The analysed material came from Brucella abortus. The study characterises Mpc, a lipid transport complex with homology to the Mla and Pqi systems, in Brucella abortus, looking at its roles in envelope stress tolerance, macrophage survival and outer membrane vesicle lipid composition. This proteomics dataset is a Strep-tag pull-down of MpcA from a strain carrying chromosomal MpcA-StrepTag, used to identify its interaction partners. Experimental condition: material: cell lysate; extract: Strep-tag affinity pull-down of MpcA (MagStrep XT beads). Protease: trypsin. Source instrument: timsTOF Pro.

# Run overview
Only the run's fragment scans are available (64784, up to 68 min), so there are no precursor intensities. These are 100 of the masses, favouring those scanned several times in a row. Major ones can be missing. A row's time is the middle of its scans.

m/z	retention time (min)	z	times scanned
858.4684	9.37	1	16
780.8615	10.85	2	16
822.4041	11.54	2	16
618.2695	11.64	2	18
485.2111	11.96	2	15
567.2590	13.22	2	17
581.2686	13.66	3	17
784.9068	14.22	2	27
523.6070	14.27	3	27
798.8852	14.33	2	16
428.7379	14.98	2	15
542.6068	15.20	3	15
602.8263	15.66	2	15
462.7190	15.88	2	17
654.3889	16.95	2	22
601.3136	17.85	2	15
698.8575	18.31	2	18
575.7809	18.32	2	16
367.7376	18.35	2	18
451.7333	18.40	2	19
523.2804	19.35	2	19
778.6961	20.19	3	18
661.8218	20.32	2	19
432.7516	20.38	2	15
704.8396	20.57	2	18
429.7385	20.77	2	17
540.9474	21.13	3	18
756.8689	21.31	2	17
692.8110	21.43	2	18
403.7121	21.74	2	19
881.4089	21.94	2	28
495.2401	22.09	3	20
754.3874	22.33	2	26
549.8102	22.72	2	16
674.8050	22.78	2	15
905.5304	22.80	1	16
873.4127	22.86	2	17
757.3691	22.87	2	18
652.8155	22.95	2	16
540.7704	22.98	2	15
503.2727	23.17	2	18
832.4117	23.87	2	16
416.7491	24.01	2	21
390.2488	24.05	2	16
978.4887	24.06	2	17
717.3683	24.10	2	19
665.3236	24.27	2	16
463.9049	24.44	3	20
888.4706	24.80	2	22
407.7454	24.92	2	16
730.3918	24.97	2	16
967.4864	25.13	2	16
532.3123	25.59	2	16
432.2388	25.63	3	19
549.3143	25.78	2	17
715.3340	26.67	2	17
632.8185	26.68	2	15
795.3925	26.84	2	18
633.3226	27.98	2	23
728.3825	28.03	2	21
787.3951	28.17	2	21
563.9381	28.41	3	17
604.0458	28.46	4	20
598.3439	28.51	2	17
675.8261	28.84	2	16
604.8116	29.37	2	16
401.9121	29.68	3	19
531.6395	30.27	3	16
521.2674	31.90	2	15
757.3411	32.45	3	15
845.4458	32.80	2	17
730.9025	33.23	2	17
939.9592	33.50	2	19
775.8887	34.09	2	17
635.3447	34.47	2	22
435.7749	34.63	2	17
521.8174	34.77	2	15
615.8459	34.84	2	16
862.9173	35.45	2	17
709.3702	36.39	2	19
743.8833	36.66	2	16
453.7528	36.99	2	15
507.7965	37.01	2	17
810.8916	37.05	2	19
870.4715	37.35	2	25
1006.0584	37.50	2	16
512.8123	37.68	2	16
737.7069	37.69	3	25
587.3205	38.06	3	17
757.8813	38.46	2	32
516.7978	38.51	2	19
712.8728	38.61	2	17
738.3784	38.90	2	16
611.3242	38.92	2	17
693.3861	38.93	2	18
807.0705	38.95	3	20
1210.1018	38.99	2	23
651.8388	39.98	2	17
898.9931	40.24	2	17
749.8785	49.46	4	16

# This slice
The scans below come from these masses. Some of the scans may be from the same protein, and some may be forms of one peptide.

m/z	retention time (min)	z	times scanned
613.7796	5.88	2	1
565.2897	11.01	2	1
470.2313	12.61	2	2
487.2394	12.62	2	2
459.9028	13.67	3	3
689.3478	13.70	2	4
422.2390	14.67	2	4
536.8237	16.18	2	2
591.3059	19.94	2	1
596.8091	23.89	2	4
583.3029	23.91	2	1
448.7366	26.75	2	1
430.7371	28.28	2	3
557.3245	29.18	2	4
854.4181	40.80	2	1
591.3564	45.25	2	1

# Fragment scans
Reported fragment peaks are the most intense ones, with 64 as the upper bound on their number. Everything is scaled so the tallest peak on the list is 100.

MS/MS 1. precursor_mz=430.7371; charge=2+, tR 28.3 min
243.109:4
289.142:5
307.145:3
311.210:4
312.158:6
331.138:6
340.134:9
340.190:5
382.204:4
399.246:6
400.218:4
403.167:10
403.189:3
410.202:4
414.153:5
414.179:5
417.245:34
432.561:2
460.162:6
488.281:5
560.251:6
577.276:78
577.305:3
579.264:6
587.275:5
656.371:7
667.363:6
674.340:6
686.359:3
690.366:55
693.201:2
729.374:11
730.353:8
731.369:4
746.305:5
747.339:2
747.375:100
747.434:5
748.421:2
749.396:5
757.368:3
Matched peaks:
| m/z | ion |
|---|---|
| 747.375 | y(6)+ |
| 577.276 | y(4)+ |
| 690.366 | y(5)+ |
| 417.245 | y(3)+ |
| 729.374 | y(6)-H2O+ |
| 403.167 | int LC[+57.0215]E |
| 730.353 | y(6)-NH3+ |
| 560.251 | y(4)-NH3+ |
| 289.142 | y(4)++ |
| 400.218 | y(3)-NH3+ |
| 686.359 | b(6)+ |
Plausible peptides: {"LGLC[+57.0215]ELR": "near certain"}
From: HIT domain-containing protein (BruAb1_0035, Q57FX9)

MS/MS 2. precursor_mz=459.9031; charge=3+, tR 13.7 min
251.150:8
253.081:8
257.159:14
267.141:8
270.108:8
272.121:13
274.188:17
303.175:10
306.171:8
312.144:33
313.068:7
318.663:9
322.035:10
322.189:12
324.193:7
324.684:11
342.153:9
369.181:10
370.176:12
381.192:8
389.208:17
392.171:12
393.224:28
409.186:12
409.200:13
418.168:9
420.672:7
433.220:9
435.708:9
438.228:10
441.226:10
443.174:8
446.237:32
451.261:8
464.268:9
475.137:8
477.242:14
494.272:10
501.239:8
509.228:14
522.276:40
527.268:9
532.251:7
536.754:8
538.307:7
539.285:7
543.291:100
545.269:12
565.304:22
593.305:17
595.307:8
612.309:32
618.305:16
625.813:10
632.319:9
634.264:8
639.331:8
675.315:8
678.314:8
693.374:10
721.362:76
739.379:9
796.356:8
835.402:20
Matched peaks:
| m/z | ion |
|---|---|
| 543.291 | y(5)+ |
| 721.362 | b(7)+ |
| 522.276 | b(5)+ |
| 446.237 | y(4)+ |
| 393.224 | int AHLA |
| 835.402 | b(8)+ |
| 274.188 | y(2)+ |
| 389.208 | y(3)+ |
| 593.305 | b(6)+ |
| 257.159 | y(2)-NH3+ |
| 409.200 | b(8)-H2O++ |
| 272.121 | b(3)+ |
| 409.186 | b(4)+ |
| 322.189 | int AHL |
| 545.269 | y(10)-NH3++ |
| 693.374 | a(7)+ |
| 494.272 | a(5)+ |
| 251.150 | int HL |
| 270.108 | int PGD |
| 639.331 | y(6)-H2O+ |
Plausible peptides: {"AEAHLAQNPGDVR": "near certain"}
From: Hypothetical cytochrome c-type biogenesis protein (BruAb1_0626, Q57ED3)

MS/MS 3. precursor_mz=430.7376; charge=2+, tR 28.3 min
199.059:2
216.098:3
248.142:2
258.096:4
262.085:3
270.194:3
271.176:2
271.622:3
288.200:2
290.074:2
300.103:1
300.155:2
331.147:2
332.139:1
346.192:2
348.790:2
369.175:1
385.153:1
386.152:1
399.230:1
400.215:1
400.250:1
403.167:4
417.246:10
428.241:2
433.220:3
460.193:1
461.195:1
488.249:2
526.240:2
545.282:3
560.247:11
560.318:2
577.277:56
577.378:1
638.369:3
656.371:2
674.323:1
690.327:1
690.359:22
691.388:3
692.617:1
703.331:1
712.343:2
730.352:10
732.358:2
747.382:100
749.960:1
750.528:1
The same precursor as scan 1 and at about the same time. Shared peaks include scan 1's y(3)+, y(4)+, y(5)+ and y(6)+.
Matched peaks:
| m/z | ion |
|---|---|
| 747.382 | y(6)+ |
| 577.277 | y(4)+ |
| 690.359 | y(5)+ |
| 560.247 | y(4)-NH3+ |
| 730.352 | y(6)-NH3+ |
| 417.246 | y(3)+ |
| 403.167 | int LC[+57.0215]E |
| 270.194 | y(2)-H2O+ |
| 288.200 | y(2)+ |
| 271.176 | y(2)-NH3+ |
| 385.153 | int LC[+57.0215]E-H2O |
| 400.215 | y(3)-NH3+ |
| 399.230 | y(3)-H2O+ |
Plausible peptides: {"LGLC[+57.0215]ELR": "near certain"}
From: HIT domain-containing protein (BruAb1_0035, Q57FX9)

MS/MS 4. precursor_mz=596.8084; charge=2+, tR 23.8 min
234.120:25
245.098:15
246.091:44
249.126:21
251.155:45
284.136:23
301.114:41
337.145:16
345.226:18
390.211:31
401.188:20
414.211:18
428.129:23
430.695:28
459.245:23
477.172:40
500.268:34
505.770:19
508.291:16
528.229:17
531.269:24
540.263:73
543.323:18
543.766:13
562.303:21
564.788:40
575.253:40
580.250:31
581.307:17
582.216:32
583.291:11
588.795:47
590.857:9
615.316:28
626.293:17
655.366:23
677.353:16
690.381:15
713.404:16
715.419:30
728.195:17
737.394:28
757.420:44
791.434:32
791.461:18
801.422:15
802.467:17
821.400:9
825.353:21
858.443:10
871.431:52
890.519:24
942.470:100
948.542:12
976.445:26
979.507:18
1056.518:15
Matched peaks:
| m/z | ion |
|---|---|
| 942.470 | y(8)+ |
| 540.263 | y(9)++ |
| 871.431 | y(7)+ |
| 251.155 | b(2)+ |
| 531.269 | y(9)-H2O++ |
| 655.366 | y(5)+ |
| 345.226 | y(3)+ |
| 508.291 | y(4)+ |
Plausible peptides: {"LHADTFYVAR": "near certain"}
From: HIT domain-containing protein (BruAb1_0035, Q57FX9)

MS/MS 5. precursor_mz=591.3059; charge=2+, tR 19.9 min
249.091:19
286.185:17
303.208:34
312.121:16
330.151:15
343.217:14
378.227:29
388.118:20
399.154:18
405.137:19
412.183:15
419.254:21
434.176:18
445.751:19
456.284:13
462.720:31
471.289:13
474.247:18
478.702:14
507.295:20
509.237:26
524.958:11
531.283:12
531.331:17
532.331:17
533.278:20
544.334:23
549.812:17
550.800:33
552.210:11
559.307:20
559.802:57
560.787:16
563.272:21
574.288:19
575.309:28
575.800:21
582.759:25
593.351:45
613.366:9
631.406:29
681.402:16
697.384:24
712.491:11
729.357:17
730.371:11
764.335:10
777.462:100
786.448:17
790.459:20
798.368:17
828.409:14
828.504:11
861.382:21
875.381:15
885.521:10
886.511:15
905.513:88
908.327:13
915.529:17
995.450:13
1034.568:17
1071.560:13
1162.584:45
Matched peaks:
| m/z | ion |
|---|---|
| 777.462 | y(6)+ |
| 905.513 | y(7)+ |
| 303.208 | y(2)+ |
| 861.382 | b(7)-H2O+ |
| 388.118 | b(3)-NH3+ |
| 249.091 | a(2)+ |
| 405.137 | b(3)+ |
| 531.331 | y(4)+ |
| 1034.568 | y(8)+ |
| 286.185 | y(2)-NH3+ |
| 552.210 | b(4)+ |
| 613.366 | y(5)-NH3+ |
Plausible peptides: {"M[+15.9949]EQFVLDKR": "near certain"}
From: HIT domain-containing protein (BruAb1_0035, Q57FX9)

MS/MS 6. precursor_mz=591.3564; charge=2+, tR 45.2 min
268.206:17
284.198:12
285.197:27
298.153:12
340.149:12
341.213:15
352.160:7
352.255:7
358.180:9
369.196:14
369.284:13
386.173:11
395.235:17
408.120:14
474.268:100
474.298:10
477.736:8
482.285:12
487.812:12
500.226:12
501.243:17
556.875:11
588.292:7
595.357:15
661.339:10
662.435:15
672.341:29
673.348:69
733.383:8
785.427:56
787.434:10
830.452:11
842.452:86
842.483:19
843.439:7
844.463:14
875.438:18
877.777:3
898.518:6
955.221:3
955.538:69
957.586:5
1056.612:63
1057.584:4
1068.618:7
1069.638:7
Matched peaks: none made
Plausible peptides: unassigned

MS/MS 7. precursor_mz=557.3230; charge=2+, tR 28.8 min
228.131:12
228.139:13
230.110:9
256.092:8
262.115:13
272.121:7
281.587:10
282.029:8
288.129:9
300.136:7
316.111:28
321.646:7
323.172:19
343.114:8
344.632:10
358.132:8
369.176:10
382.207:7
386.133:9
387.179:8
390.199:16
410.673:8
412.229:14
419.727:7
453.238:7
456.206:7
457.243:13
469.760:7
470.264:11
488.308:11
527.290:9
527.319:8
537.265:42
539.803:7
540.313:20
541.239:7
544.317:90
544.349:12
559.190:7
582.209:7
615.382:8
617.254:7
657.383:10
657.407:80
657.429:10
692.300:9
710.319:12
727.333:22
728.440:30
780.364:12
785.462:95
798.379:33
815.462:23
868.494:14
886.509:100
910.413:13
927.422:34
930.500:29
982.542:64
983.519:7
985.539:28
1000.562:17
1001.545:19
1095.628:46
Matched peaks:
| m/z | ion |
|---|---|
| 886.509 | y(9)+ |
| 785.462 | y(8)+ |
| 544.317 | y(5)+ |
| 657.407 | y(6)+ |
| 982.542 | y(10)-H2O+ |
| 728.440 | y(7)+ |
| 1000.562 | y(10)+ |
| 868.494 | y(9)-H2O+ |
| 457.243 | b(5)+ |
| 228.131 | b(2)+ |
| 470.264 | y(4)-NH3+ |
| 369.176 | b(4)-NH3+ |
| 527.290 | y(5)-NH3+ |
| 983.519 | y(10)-NH3+ |
Plausible peptides: {"INTGALGNVVR": "near certain"}
From: HIT domain-containing protein (BruAb1_0035, Q57FX9)

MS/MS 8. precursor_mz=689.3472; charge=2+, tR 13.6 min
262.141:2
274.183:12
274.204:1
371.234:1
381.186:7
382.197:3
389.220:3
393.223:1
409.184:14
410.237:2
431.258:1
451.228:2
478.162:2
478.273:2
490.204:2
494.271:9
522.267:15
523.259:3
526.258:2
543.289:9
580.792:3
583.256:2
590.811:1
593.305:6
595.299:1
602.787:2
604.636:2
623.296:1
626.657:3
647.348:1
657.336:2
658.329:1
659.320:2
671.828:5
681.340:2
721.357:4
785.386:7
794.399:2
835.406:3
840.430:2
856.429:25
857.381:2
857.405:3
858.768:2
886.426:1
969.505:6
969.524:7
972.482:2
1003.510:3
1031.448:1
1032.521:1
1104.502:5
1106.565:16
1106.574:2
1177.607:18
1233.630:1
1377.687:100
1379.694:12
Same neutral mass as scan 2, in a different charge state and at about the same time. Shared peaks include scan 2's b(4)+, b(5)+, b(6)+, b(7)+, b(8)+, y(2)+ and y(5)+.
Matched peaks:
| m/z | ion |
|---|---|
| 1377.687 | prec+ |
| 856.429 | y(8)+ |
| 1177.607 | y(11)+ |
| 522.267 | b(5)+ |
| 409.184 | b(4)+ |
| 274.183 | y(2)+ |
| 494.271 | a(5)+ |
| 543.289 | y(5)+ |
| 381.186 | a(4)+ |
| 785.386 | y(7)+ |
| 969.505 | y(9)+ |
| 593.305 | b(6)+ |
| 1104.502 | b(11)+ |
| 721.357 | b(7)+ |
| 389.220 | y(3)+ |
| 835.406 | b(8)+ |
| 580.792 | y(11)-NH3++ |
| 1106.574 | y(10)+ |
| 657.336 | y(6)+ |
| 526.258 | y(5)-NH3+ |
| 451.228 | int EAHL |
| 393.223 | int AHLA |
Plausible peptides: {"AEAHLAQNPGDVR": "near certain"}
From: Hypothetical cytochrome c-type biogenesis protein (BruAb1_0626, Q57ED3)

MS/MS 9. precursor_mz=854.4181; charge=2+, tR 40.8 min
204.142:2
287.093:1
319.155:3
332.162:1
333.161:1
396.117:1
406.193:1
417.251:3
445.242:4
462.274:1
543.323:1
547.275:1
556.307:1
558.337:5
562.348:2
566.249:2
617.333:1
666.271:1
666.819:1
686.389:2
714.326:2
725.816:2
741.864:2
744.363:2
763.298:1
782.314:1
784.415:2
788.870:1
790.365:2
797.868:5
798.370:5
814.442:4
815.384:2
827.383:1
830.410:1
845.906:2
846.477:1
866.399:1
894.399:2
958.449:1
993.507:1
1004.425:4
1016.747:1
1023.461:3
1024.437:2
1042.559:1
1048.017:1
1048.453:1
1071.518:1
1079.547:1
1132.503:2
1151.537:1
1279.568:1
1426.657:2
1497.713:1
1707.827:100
Matched peaks: none made
Plausible peptides: no reliable match

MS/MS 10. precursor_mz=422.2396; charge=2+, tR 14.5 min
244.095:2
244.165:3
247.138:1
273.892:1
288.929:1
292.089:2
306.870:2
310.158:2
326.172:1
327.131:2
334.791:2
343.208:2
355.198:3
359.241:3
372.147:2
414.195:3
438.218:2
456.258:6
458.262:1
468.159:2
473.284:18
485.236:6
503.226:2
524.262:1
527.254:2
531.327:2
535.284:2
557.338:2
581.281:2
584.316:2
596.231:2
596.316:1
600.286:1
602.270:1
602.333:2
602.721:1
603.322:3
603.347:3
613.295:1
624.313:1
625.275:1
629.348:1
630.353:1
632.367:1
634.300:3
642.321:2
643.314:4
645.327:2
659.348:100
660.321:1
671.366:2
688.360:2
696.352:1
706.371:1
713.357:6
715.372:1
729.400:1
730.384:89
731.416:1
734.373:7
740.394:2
Matched peaks:
| m/z | ion |
|---|---|
| 659.348 | y(6)+ |
| 730.384 | y(7)+ |
| 473.284 | y(4)+ |
| 456.258 | y(4)-NH3+ |
| 485.236 | b(5)+ |
| 713.357 | y(7)-NH3+ |
| 359.241 | y(3)+ |
| 244.095 | int EN |
| 584.316 | y(5)-H2O+ |
| 642.321 | y(6)-NH3+ |
| 602.333 | y(5)+ |
Plausible peptides: {"IAGENLAR": "near certain"}
From: Hypothetical cytochrome c-type biogenesis protein (BruAb1_0626, Q57ED3)

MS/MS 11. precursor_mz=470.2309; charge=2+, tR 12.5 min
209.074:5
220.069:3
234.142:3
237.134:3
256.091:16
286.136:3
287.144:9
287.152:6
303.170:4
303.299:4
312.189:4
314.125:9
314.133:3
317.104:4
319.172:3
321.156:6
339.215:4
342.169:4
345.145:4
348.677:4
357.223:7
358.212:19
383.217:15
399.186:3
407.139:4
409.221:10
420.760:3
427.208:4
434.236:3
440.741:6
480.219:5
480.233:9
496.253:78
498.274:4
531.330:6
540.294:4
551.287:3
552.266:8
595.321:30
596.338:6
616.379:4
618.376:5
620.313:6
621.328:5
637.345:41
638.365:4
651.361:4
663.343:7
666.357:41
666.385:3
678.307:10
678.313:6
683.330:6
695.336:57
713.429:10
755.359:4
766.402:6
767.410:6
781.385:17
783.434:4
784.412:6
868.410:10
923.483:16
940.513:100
Matched peaks:
| m/z | ion |
|---|---|
| 496.253 | y(4)+ |
| 666.357 | y(6)+ |
| 595.321 | y(5)+ |
| 781.385 | y(7)+ |
| 256.091 | b(3)-H2O+ |
| 409.221 | y(3)+ |
| 868.410 | y(8)+ |
| 321.156 | y(2)-NH3+ |
| 345.145 | b(4)+ |
Plausible peptides: {"ASDAVSAYR": "near certain"}
From: Hypothetical cytochrome c-type biogenesis protein (BruAb1_0626, Q57ED3)
Probable second peptide in the scan: FRPLHDR/2 at m/z 470.76, with y(3)+ 427.208, y(4)+ 540.294, y(5)+ 637.345, b(6)+ 766.402

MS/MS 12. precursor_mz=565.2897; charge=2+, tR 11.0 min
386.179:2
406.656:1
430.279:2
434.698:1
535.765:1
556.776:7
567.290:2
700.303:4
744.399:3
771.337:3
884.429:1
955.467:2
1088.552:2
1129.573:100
Matched peaks:
| m/z | ion |
|---|---|
| 1129.573 | prec+ |
| 556.776 | prec-NH3++ |
| 700.303 | b(6)+ |
| 771.337 | b(7)+ |
| 744.399 | y(7)+ |
| 430.279 | y(4)+ |
| 955.467 | b(9)+ |
| 386.179 | b(3)+ |
| 884.429 | b(8)+ |
Plausible peptides: {"RNDAQDALAR": "near certain"}
From: Hypothetical cytochrome c-type biogenesis protein (BruAb1_0626, Q57ED3)

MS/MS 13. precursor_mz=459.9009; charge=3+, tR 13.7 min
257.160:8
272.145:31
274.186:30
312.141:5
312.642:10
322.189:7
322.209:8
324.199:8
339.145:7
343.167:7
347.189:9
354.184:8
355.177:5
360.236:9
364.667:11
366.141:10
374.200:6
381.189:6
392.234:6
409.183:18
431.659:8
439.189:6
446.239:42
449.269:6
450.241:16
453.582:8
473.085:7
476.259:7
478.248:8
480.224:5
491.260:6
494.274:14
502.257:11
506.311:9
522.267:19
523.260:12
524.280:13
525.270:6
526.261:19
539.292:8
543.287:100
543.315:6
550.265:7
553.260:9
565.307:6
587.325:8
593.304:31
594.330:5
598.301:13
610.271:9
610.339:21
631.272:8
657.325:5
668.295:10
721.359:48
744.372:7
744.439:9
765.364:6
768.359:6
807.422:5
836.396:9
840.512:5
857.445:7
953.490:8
The same neutral mass as scan 8, in a different charge state and at about the same time. Recurring here: scan 8's b(4)+, b(5)+, b(6)+, b(7)+, y(2)+, y(5)+ and y(6)+.
Matched peaks:
| m/z | ion |
|---|---|
| 543.287 | y(5)+ |
| 721.359 | b(7)+ |
| 446.239 | y(4)+ |
| 593.304 | b(6)+ |
| 272.145 | y(5)++ |
| 274.186 | y(2)+ |
| 526.261 | y(5)-NH3+ |
| 522.267 | b(5)+ |
| 409.183 | b(4)+ |
| 494.274 | a(5)+ |
| 257.160 | y(2)-NH3+ |
| 476.259 | y(9)-H2O++ |
| 322.189 | int AHL |
| 525.270 | y(5)-H2O+ |
| 381.189 | a(4)+ |
| 768.359 | y(7)-NH3+ |
| 565.307 | a(6)+ |
| 657.325 | y(6)+ |
Plausible peptides: {"AEAHLAQNPGDVR": "near certain"}
From: Hypothetical cytochrome c-type biogenesis protein (BruAb1_0626, Q57ED3)

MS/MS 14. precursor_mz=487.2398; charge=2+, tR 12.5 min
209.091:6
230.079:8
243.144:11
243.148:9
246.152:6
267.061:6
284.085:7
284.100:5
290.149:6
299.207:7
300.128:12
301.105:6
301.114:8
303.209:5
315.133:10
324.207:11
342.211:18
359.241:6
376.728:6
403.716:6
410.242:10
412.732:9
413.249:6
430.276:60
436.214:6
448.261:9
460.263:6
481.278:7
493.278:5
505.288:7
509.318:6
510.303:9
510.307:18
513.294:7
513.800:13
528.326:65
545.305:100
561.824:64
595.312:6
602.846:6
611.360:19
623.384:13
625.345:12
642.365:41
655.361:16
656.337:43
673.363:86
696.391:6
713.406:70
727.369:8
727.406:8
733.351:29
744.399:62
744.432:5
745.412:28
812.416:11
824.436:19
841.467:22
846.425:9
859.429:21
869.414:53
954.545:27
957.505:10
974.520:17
Relative to scan 12, this peptide measures about 156.10 Da lighter. The peaks in common include scan 12's y(4)+ and y(7)+. Shifted by that mass: that scan's b(3)+ to 230.079 (b(2)+ here).
Matched peaks:
| m/z | ion |
|---|---|
| 545.305 | y(5)+ |
| 673.363 | y(6)+ |
| 744.399 | y(7)+ |
| 430.276 | y(4)+ |
| 656.337 | y(6)-NH3+ |
| 859.429 | y(8)+ |
| 342.211 | y(3)-NH3+ |
| 655.361 | y(6)-H2O+ |
| 315.133 | int DAQ |
| 301.114 | b(3)+ |
| 727.369 | y(7)-NH3+ |
| 230.079 | b(2)+ |
| 284.085 | b(3)-NH3+ |
| 413.249 | y(4)-NH3+ |
| 359.241 | y(3)+ |
Plausible peptides: {"NDAQDALAR": "near certain"}
From: Hypothetical cytochrome c-type biogenesis protein (BruAb1_0626, Q57ED3)

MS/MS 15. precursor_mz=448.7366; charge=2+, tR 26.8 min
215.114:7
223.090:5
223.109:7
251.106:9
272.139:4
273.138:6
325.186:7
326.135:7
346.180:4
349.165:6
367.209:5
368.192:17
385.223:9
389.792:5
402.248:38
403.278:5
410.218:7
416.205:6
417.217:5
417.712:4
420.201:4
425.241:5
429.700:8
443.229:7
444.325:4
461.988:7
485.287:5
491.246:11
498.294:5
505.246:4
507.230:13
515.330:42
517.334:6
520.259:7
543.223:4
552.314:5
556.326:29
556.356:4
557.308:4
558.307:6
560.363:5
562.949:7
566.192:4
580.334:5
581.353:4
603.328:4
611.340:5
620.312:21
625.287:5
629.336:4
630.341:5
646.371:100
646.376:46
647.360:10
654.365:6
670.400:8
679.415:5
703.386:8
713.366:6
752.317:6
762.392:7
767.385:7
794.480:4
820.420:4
Matched peaks:
| m/z | ion |
|---|---|
| 646.371 | y(5)+ |
| 515.330 | y(4)+ |
| 402.248 | y(3)+ |
| 251.106 | b(2)+ |
| 385.223 | y(3)-NH3+ |
| 223.109 | a(2)+ |
| 498.294 | y(4)-NH3+ |
| 629.336 | y(5)-NH3+ |
| 272.139 | y(2)-NH3+ |
Plausible peptides: {"SYMILNR": "very likely"}
From: Hypothetical cytochrome c-type biogenesis protein (BruAb1_0626, Q57ED3)

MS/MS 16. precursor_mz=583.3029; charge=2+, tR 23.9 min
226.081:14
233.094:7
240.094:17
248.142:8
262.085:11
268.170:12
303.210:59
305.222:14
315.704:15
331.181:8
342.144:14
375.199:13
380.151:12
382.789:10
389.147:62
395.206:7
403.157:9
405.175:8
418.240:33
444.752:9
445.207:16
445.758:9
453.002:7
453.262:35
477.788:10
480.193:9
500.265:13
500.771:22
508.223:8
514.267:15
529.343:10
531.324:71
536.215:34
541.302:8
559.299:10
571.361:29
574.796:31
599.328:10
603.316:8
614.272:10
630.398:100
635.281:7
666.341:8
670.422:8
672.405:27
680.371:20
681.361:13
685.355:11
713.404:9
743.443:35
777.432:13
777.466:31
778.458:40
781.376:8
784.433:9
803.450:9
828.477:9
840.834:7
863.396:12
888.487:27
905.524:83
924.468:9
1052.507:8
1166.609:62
Relative to scan 5, this peptide measures about 16.01 Da lighter. The peaks in common include scan 5's y(2)+, y(4)+, y(6)+ and y(7)+. Shifted by that mass: scan 5's b(4)+ to 536.215.
Matched peaks:
| m/z | ion |
|---|---|
| 630.398 | y(5)+ |
| 905.524 | y(7)+ |
| 531.324 | y(4)+ |
| 389.147 | b(3)+ |
| 303.210 | y(2)+ |
| 453.262 | y(7)++ |
| 536.215 | b(4)+ |
| 418.240 | y(3)+ |
| 777.466 | y(6)+ |
| 574.796 | prec-NH3++ |
| 888.487 | y(7)-NH3+ |
| 315.704 | y(5)++ |
| 375.199 | int QFV |
| 863.396 | b(7)+ |
| 444.752 | y(7)-NH3++ |
| 508.223 | a(4)+ |
| 405.175 | int EQF |
| 233.094 | a(2)+ |
| 635.281 | b(5)+ |
Plausible peptides: {"MEQFVLDKR": "near certain"}
From: HIT domain-containing protein (BruAb1_0035, Q57FX9)

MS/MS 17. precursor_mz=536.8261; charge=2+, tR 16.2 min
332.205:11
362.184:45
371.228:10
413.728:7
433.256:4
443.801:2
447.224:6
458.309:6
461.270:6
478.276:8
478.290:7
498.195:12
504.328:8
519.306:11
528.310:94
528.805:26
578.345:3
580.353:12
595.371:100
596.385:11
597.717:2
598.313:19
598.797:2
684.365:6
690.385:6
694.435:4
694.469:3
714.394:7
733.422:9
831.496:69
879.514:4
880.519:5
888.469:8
Matched peaks:
| m/z | ion |
|---|---|
| 595.371 | y(5)+ |
| 528.310 | prec-NH3++ |
| 831.496 | y(7)+ |
| 362.184 | b(3)-NH3+ |
| 598.313 | b(5)-NH3+ |
| 478.276 | b(4)+ |
| 458.309 | y(4)+ |
| 880.519 | b(8)-H2O+ |
| 694.435 | y(6)+ |
| 578.345 | y(5)-NH3+ |
Plausible peptides: {"QLHVHVIAR": "near certain"}
From: HIT domain-containing protein (BruAb1_0035, Q57FX9)

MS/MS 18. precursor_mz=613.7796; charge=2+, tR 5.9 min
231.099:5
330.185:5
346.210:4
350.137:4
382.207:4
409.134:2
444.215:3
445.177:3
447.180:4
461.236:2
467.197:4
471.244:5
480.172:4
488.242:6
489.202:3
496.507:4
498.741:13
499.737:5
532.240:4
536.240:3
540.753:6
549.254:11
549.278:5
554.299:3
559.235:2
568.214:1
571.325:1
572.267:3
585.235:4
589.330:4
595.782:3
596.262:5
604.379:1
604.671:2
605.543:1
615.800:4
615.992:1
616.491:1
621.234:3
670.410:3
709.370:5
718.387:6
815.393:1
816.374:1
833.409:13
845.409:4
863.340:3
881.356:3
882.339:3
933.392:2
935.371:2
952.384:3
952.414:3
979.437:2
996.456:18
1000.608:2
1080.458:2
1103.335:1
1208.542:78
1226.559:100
Matched peaks:
| m/z | ion |
|---|---|
| 1226.559 | prec+ |
| 996.456 | y(8)+ |
| 498.741 | y(8)++ |
| 833.409 | y(7)+ |
| 549.254 | y(9)++ |
| 540.753 | y(9)-NH3++ |
| 718.387 | y(6)+ |
| 231.099 | b(2)+ |
| 589.330 | y(5)+ |
| 346.210 | y(3)+ |
| 536.240 | int YDEK |
| 952.384 | b(8)+ |
| 444.215 | y(4)-NH3+ |
| 863.340 | b(7)-H2O+ |
| 881.356 | b(7)+ |
| 461.236 | y(4)+ |
| 935.371 | b(8)-NH3+ |
| 1080.458 | b(9)+ |
| 979.437 | y(8)-NH3+ |
| 571.325 | y(5)-H2O+ |
| 815.393 | y(7)-H2O+ |
| 816.374 | y(7)-NH3+ |
Plausible peptides: {"ETYDEKDAQK": "near certain"}
From: HIT domain-containing protein (BruAb1_0035, Q57FX9)

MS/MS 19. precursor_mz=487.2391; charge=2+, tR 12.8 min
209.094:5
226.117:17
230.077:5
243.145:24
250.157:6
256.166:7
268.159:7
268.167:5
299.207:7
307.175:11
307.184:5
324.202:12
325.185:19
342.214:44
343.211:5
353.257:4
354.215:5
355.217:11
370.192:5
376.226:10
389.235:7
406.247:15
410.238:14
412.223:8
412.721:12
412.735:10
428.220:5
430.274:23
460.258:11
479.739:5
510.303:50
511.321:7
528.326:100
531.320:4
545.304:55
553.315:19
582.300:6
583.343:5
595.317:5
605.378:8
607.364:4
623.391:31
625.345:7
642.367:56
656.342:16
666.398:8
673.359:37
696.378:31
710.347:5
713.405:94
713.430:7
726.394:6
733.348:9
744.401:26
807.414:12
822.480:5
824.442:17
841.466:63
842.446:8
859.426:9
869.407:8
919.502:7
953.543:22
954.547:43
Same precursor as scan 14 and at about the same time. The peaks in common include scan 14's b(2)+, y(4)+, y(5)+, y(6)+, y(7)+ and y(8)+.
Matched peaks:
| m/z | ion |
|---|---|
| 545.304 | y(5)+ |
| 342.214 | y(3)-NH3+ |
| 673.359 | y(6)+ |
| 744.401 | y(7)+ |
| 430.274 | y(4)+ |
| 656.342 | y(6)-NH3+ |
| 859.426 | y(8)+ |
| 726.394 | y(7)-H2O+ |
| 230.077 | b(2)+ |
Plausible peptides: {"NDAQDALAR": "near certain"}
From: Hypothetical cytochrome c-type biogenesis protein (BruAb1_0626, Q57ED3)

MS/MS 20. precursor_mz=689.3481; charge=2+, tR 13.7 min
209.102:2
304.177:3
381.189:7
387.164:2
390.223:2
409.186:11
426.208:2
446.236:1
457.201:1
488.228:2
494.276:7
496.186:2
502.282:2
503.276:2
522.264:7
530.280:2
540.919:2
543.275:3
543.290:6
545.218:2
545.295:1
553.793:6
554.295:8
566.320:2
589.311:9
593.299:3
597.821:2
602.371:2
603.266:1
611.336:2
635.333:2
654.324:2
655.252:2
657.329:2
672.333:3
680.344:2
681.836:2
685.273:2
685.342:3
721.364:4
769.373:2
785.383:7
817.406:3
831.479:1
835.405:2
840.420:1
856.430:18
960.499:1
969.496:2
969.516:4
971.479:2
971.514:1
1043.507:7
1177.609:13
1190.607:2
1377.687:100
Same neutral mass as scan 13, at another charge and at about the same time. Recurring here: that scan's b(4)+, b(5)+, b(6)+, b(7)+, y(4)+, y(5)+ and y(6)+.
Matched peaks:
| m/z | ion |
|---|---|
| 1377.687 | prec+ |
| 856.430 | y(8)+ |
| 1177.609 | y(11)+ |
| 409.186 | b(4)+ |
| 589.311 | y(11)++ |
| 554.295 | y(10)++ 13C |
| 785.383 | y(7)+ |
| 381.189 | a(4)+ |
| 522.264 | b(5)+ |
| 494.276 | a(5)+ |
| 553.793 | y(10)++ |
| 543.290 | y(5)+ |
| 969.516 | y(9)+ |
| 721.364 | b(7)+ |
| 593.299 | b(6)+ |
| 817.406 | b(8)-H2O+ |
| 971.479 | b(10)-H2O+ |
| 657.329 | y(6)+ |
| 835.405 | b(8)+ |
| 680.344 | prec-H2O++ |
| 446.236 | y(4)+ |
Plausible peptides: {"AEAHLAQNPGDVR": "near certain"}
From: Hypothetical cytochrome c-type biogenesis protein (BruAb1_0626, Q57ED3)

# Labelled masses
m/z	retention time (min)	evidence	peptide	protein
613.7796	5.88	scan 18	ETYDEKDAQK	HIT domain-containing protein (Q57FX9)
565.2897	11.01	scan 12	RNDAQDALAR	Hypothetical cytochrome c-type biogenesis protein (Q57ED3)
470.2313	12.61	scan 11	ASDAVSAYR	Hypothetical cytochrome c-type biogenesis protein (Q57ED3)
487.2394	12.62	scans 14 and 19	NDAQDALAR	Hypothetical cytochrome c-type biogenesis protein (Q57ED3)
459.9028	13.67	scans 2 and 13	AEAHLAQNPGDVR	Hypothetical cytochrome c-type biogenesis protein (Q57ED3)
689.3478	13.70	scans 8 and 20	AEAHLAQNPGDVR	Hypothetical cytochrome c-type biogenesis protein (Q57ED3)
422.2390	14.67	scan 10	IAGENLAR	Hypothetical cytochrome c-type biogenesis protein (Q57ED3)
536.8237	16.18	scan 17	QLHVHVIAR	HIT domain-containing protein (Q57FX9)
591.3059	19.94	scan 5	M[+15.9949]EQFVLDKR	HIT domain-containing protein (Q57FX9)
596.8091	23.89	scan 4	LHADTFYVAR	HIT domain-containing protein (Q57FX9)
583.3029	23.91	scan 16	MEQFVLDKR	HIT domain-containing protein (Q57FX9)
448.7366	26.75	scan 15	SYMILNR	Hypothetical cytochrome c-type biogenesis protein (Q57ED3)
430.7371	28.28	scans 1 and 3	LGLC[+57.0215]ELR	HIT domain-containing protein (Q57FX9)
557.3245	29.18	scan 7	INTGALGNVVR	HIT domain-containing protein (Q57FX9)
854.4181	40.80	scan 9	unlabelled	-
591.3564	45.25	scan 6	unlabelled	-

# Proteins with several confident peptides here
- Scans 1, 3, 4, 5, 7, 16, 17 and 18: 6 peptides of HIT domain-containing protein (BruAb1_0035, Q57FX9). These scans cover residues 1-26, 79-98 and 116-125 of its 134 residues.
- Scans 2, 8, 10, 11, 12, 13, 14, 15, 19 and 20: 6 peptides of Hypothetical cytochrome c-type biogenesis protein (BruAb1_0626, Q57ED3). These scans cover residues 144-156, 171-179, 184-191 and 334-350 of its 379 residues.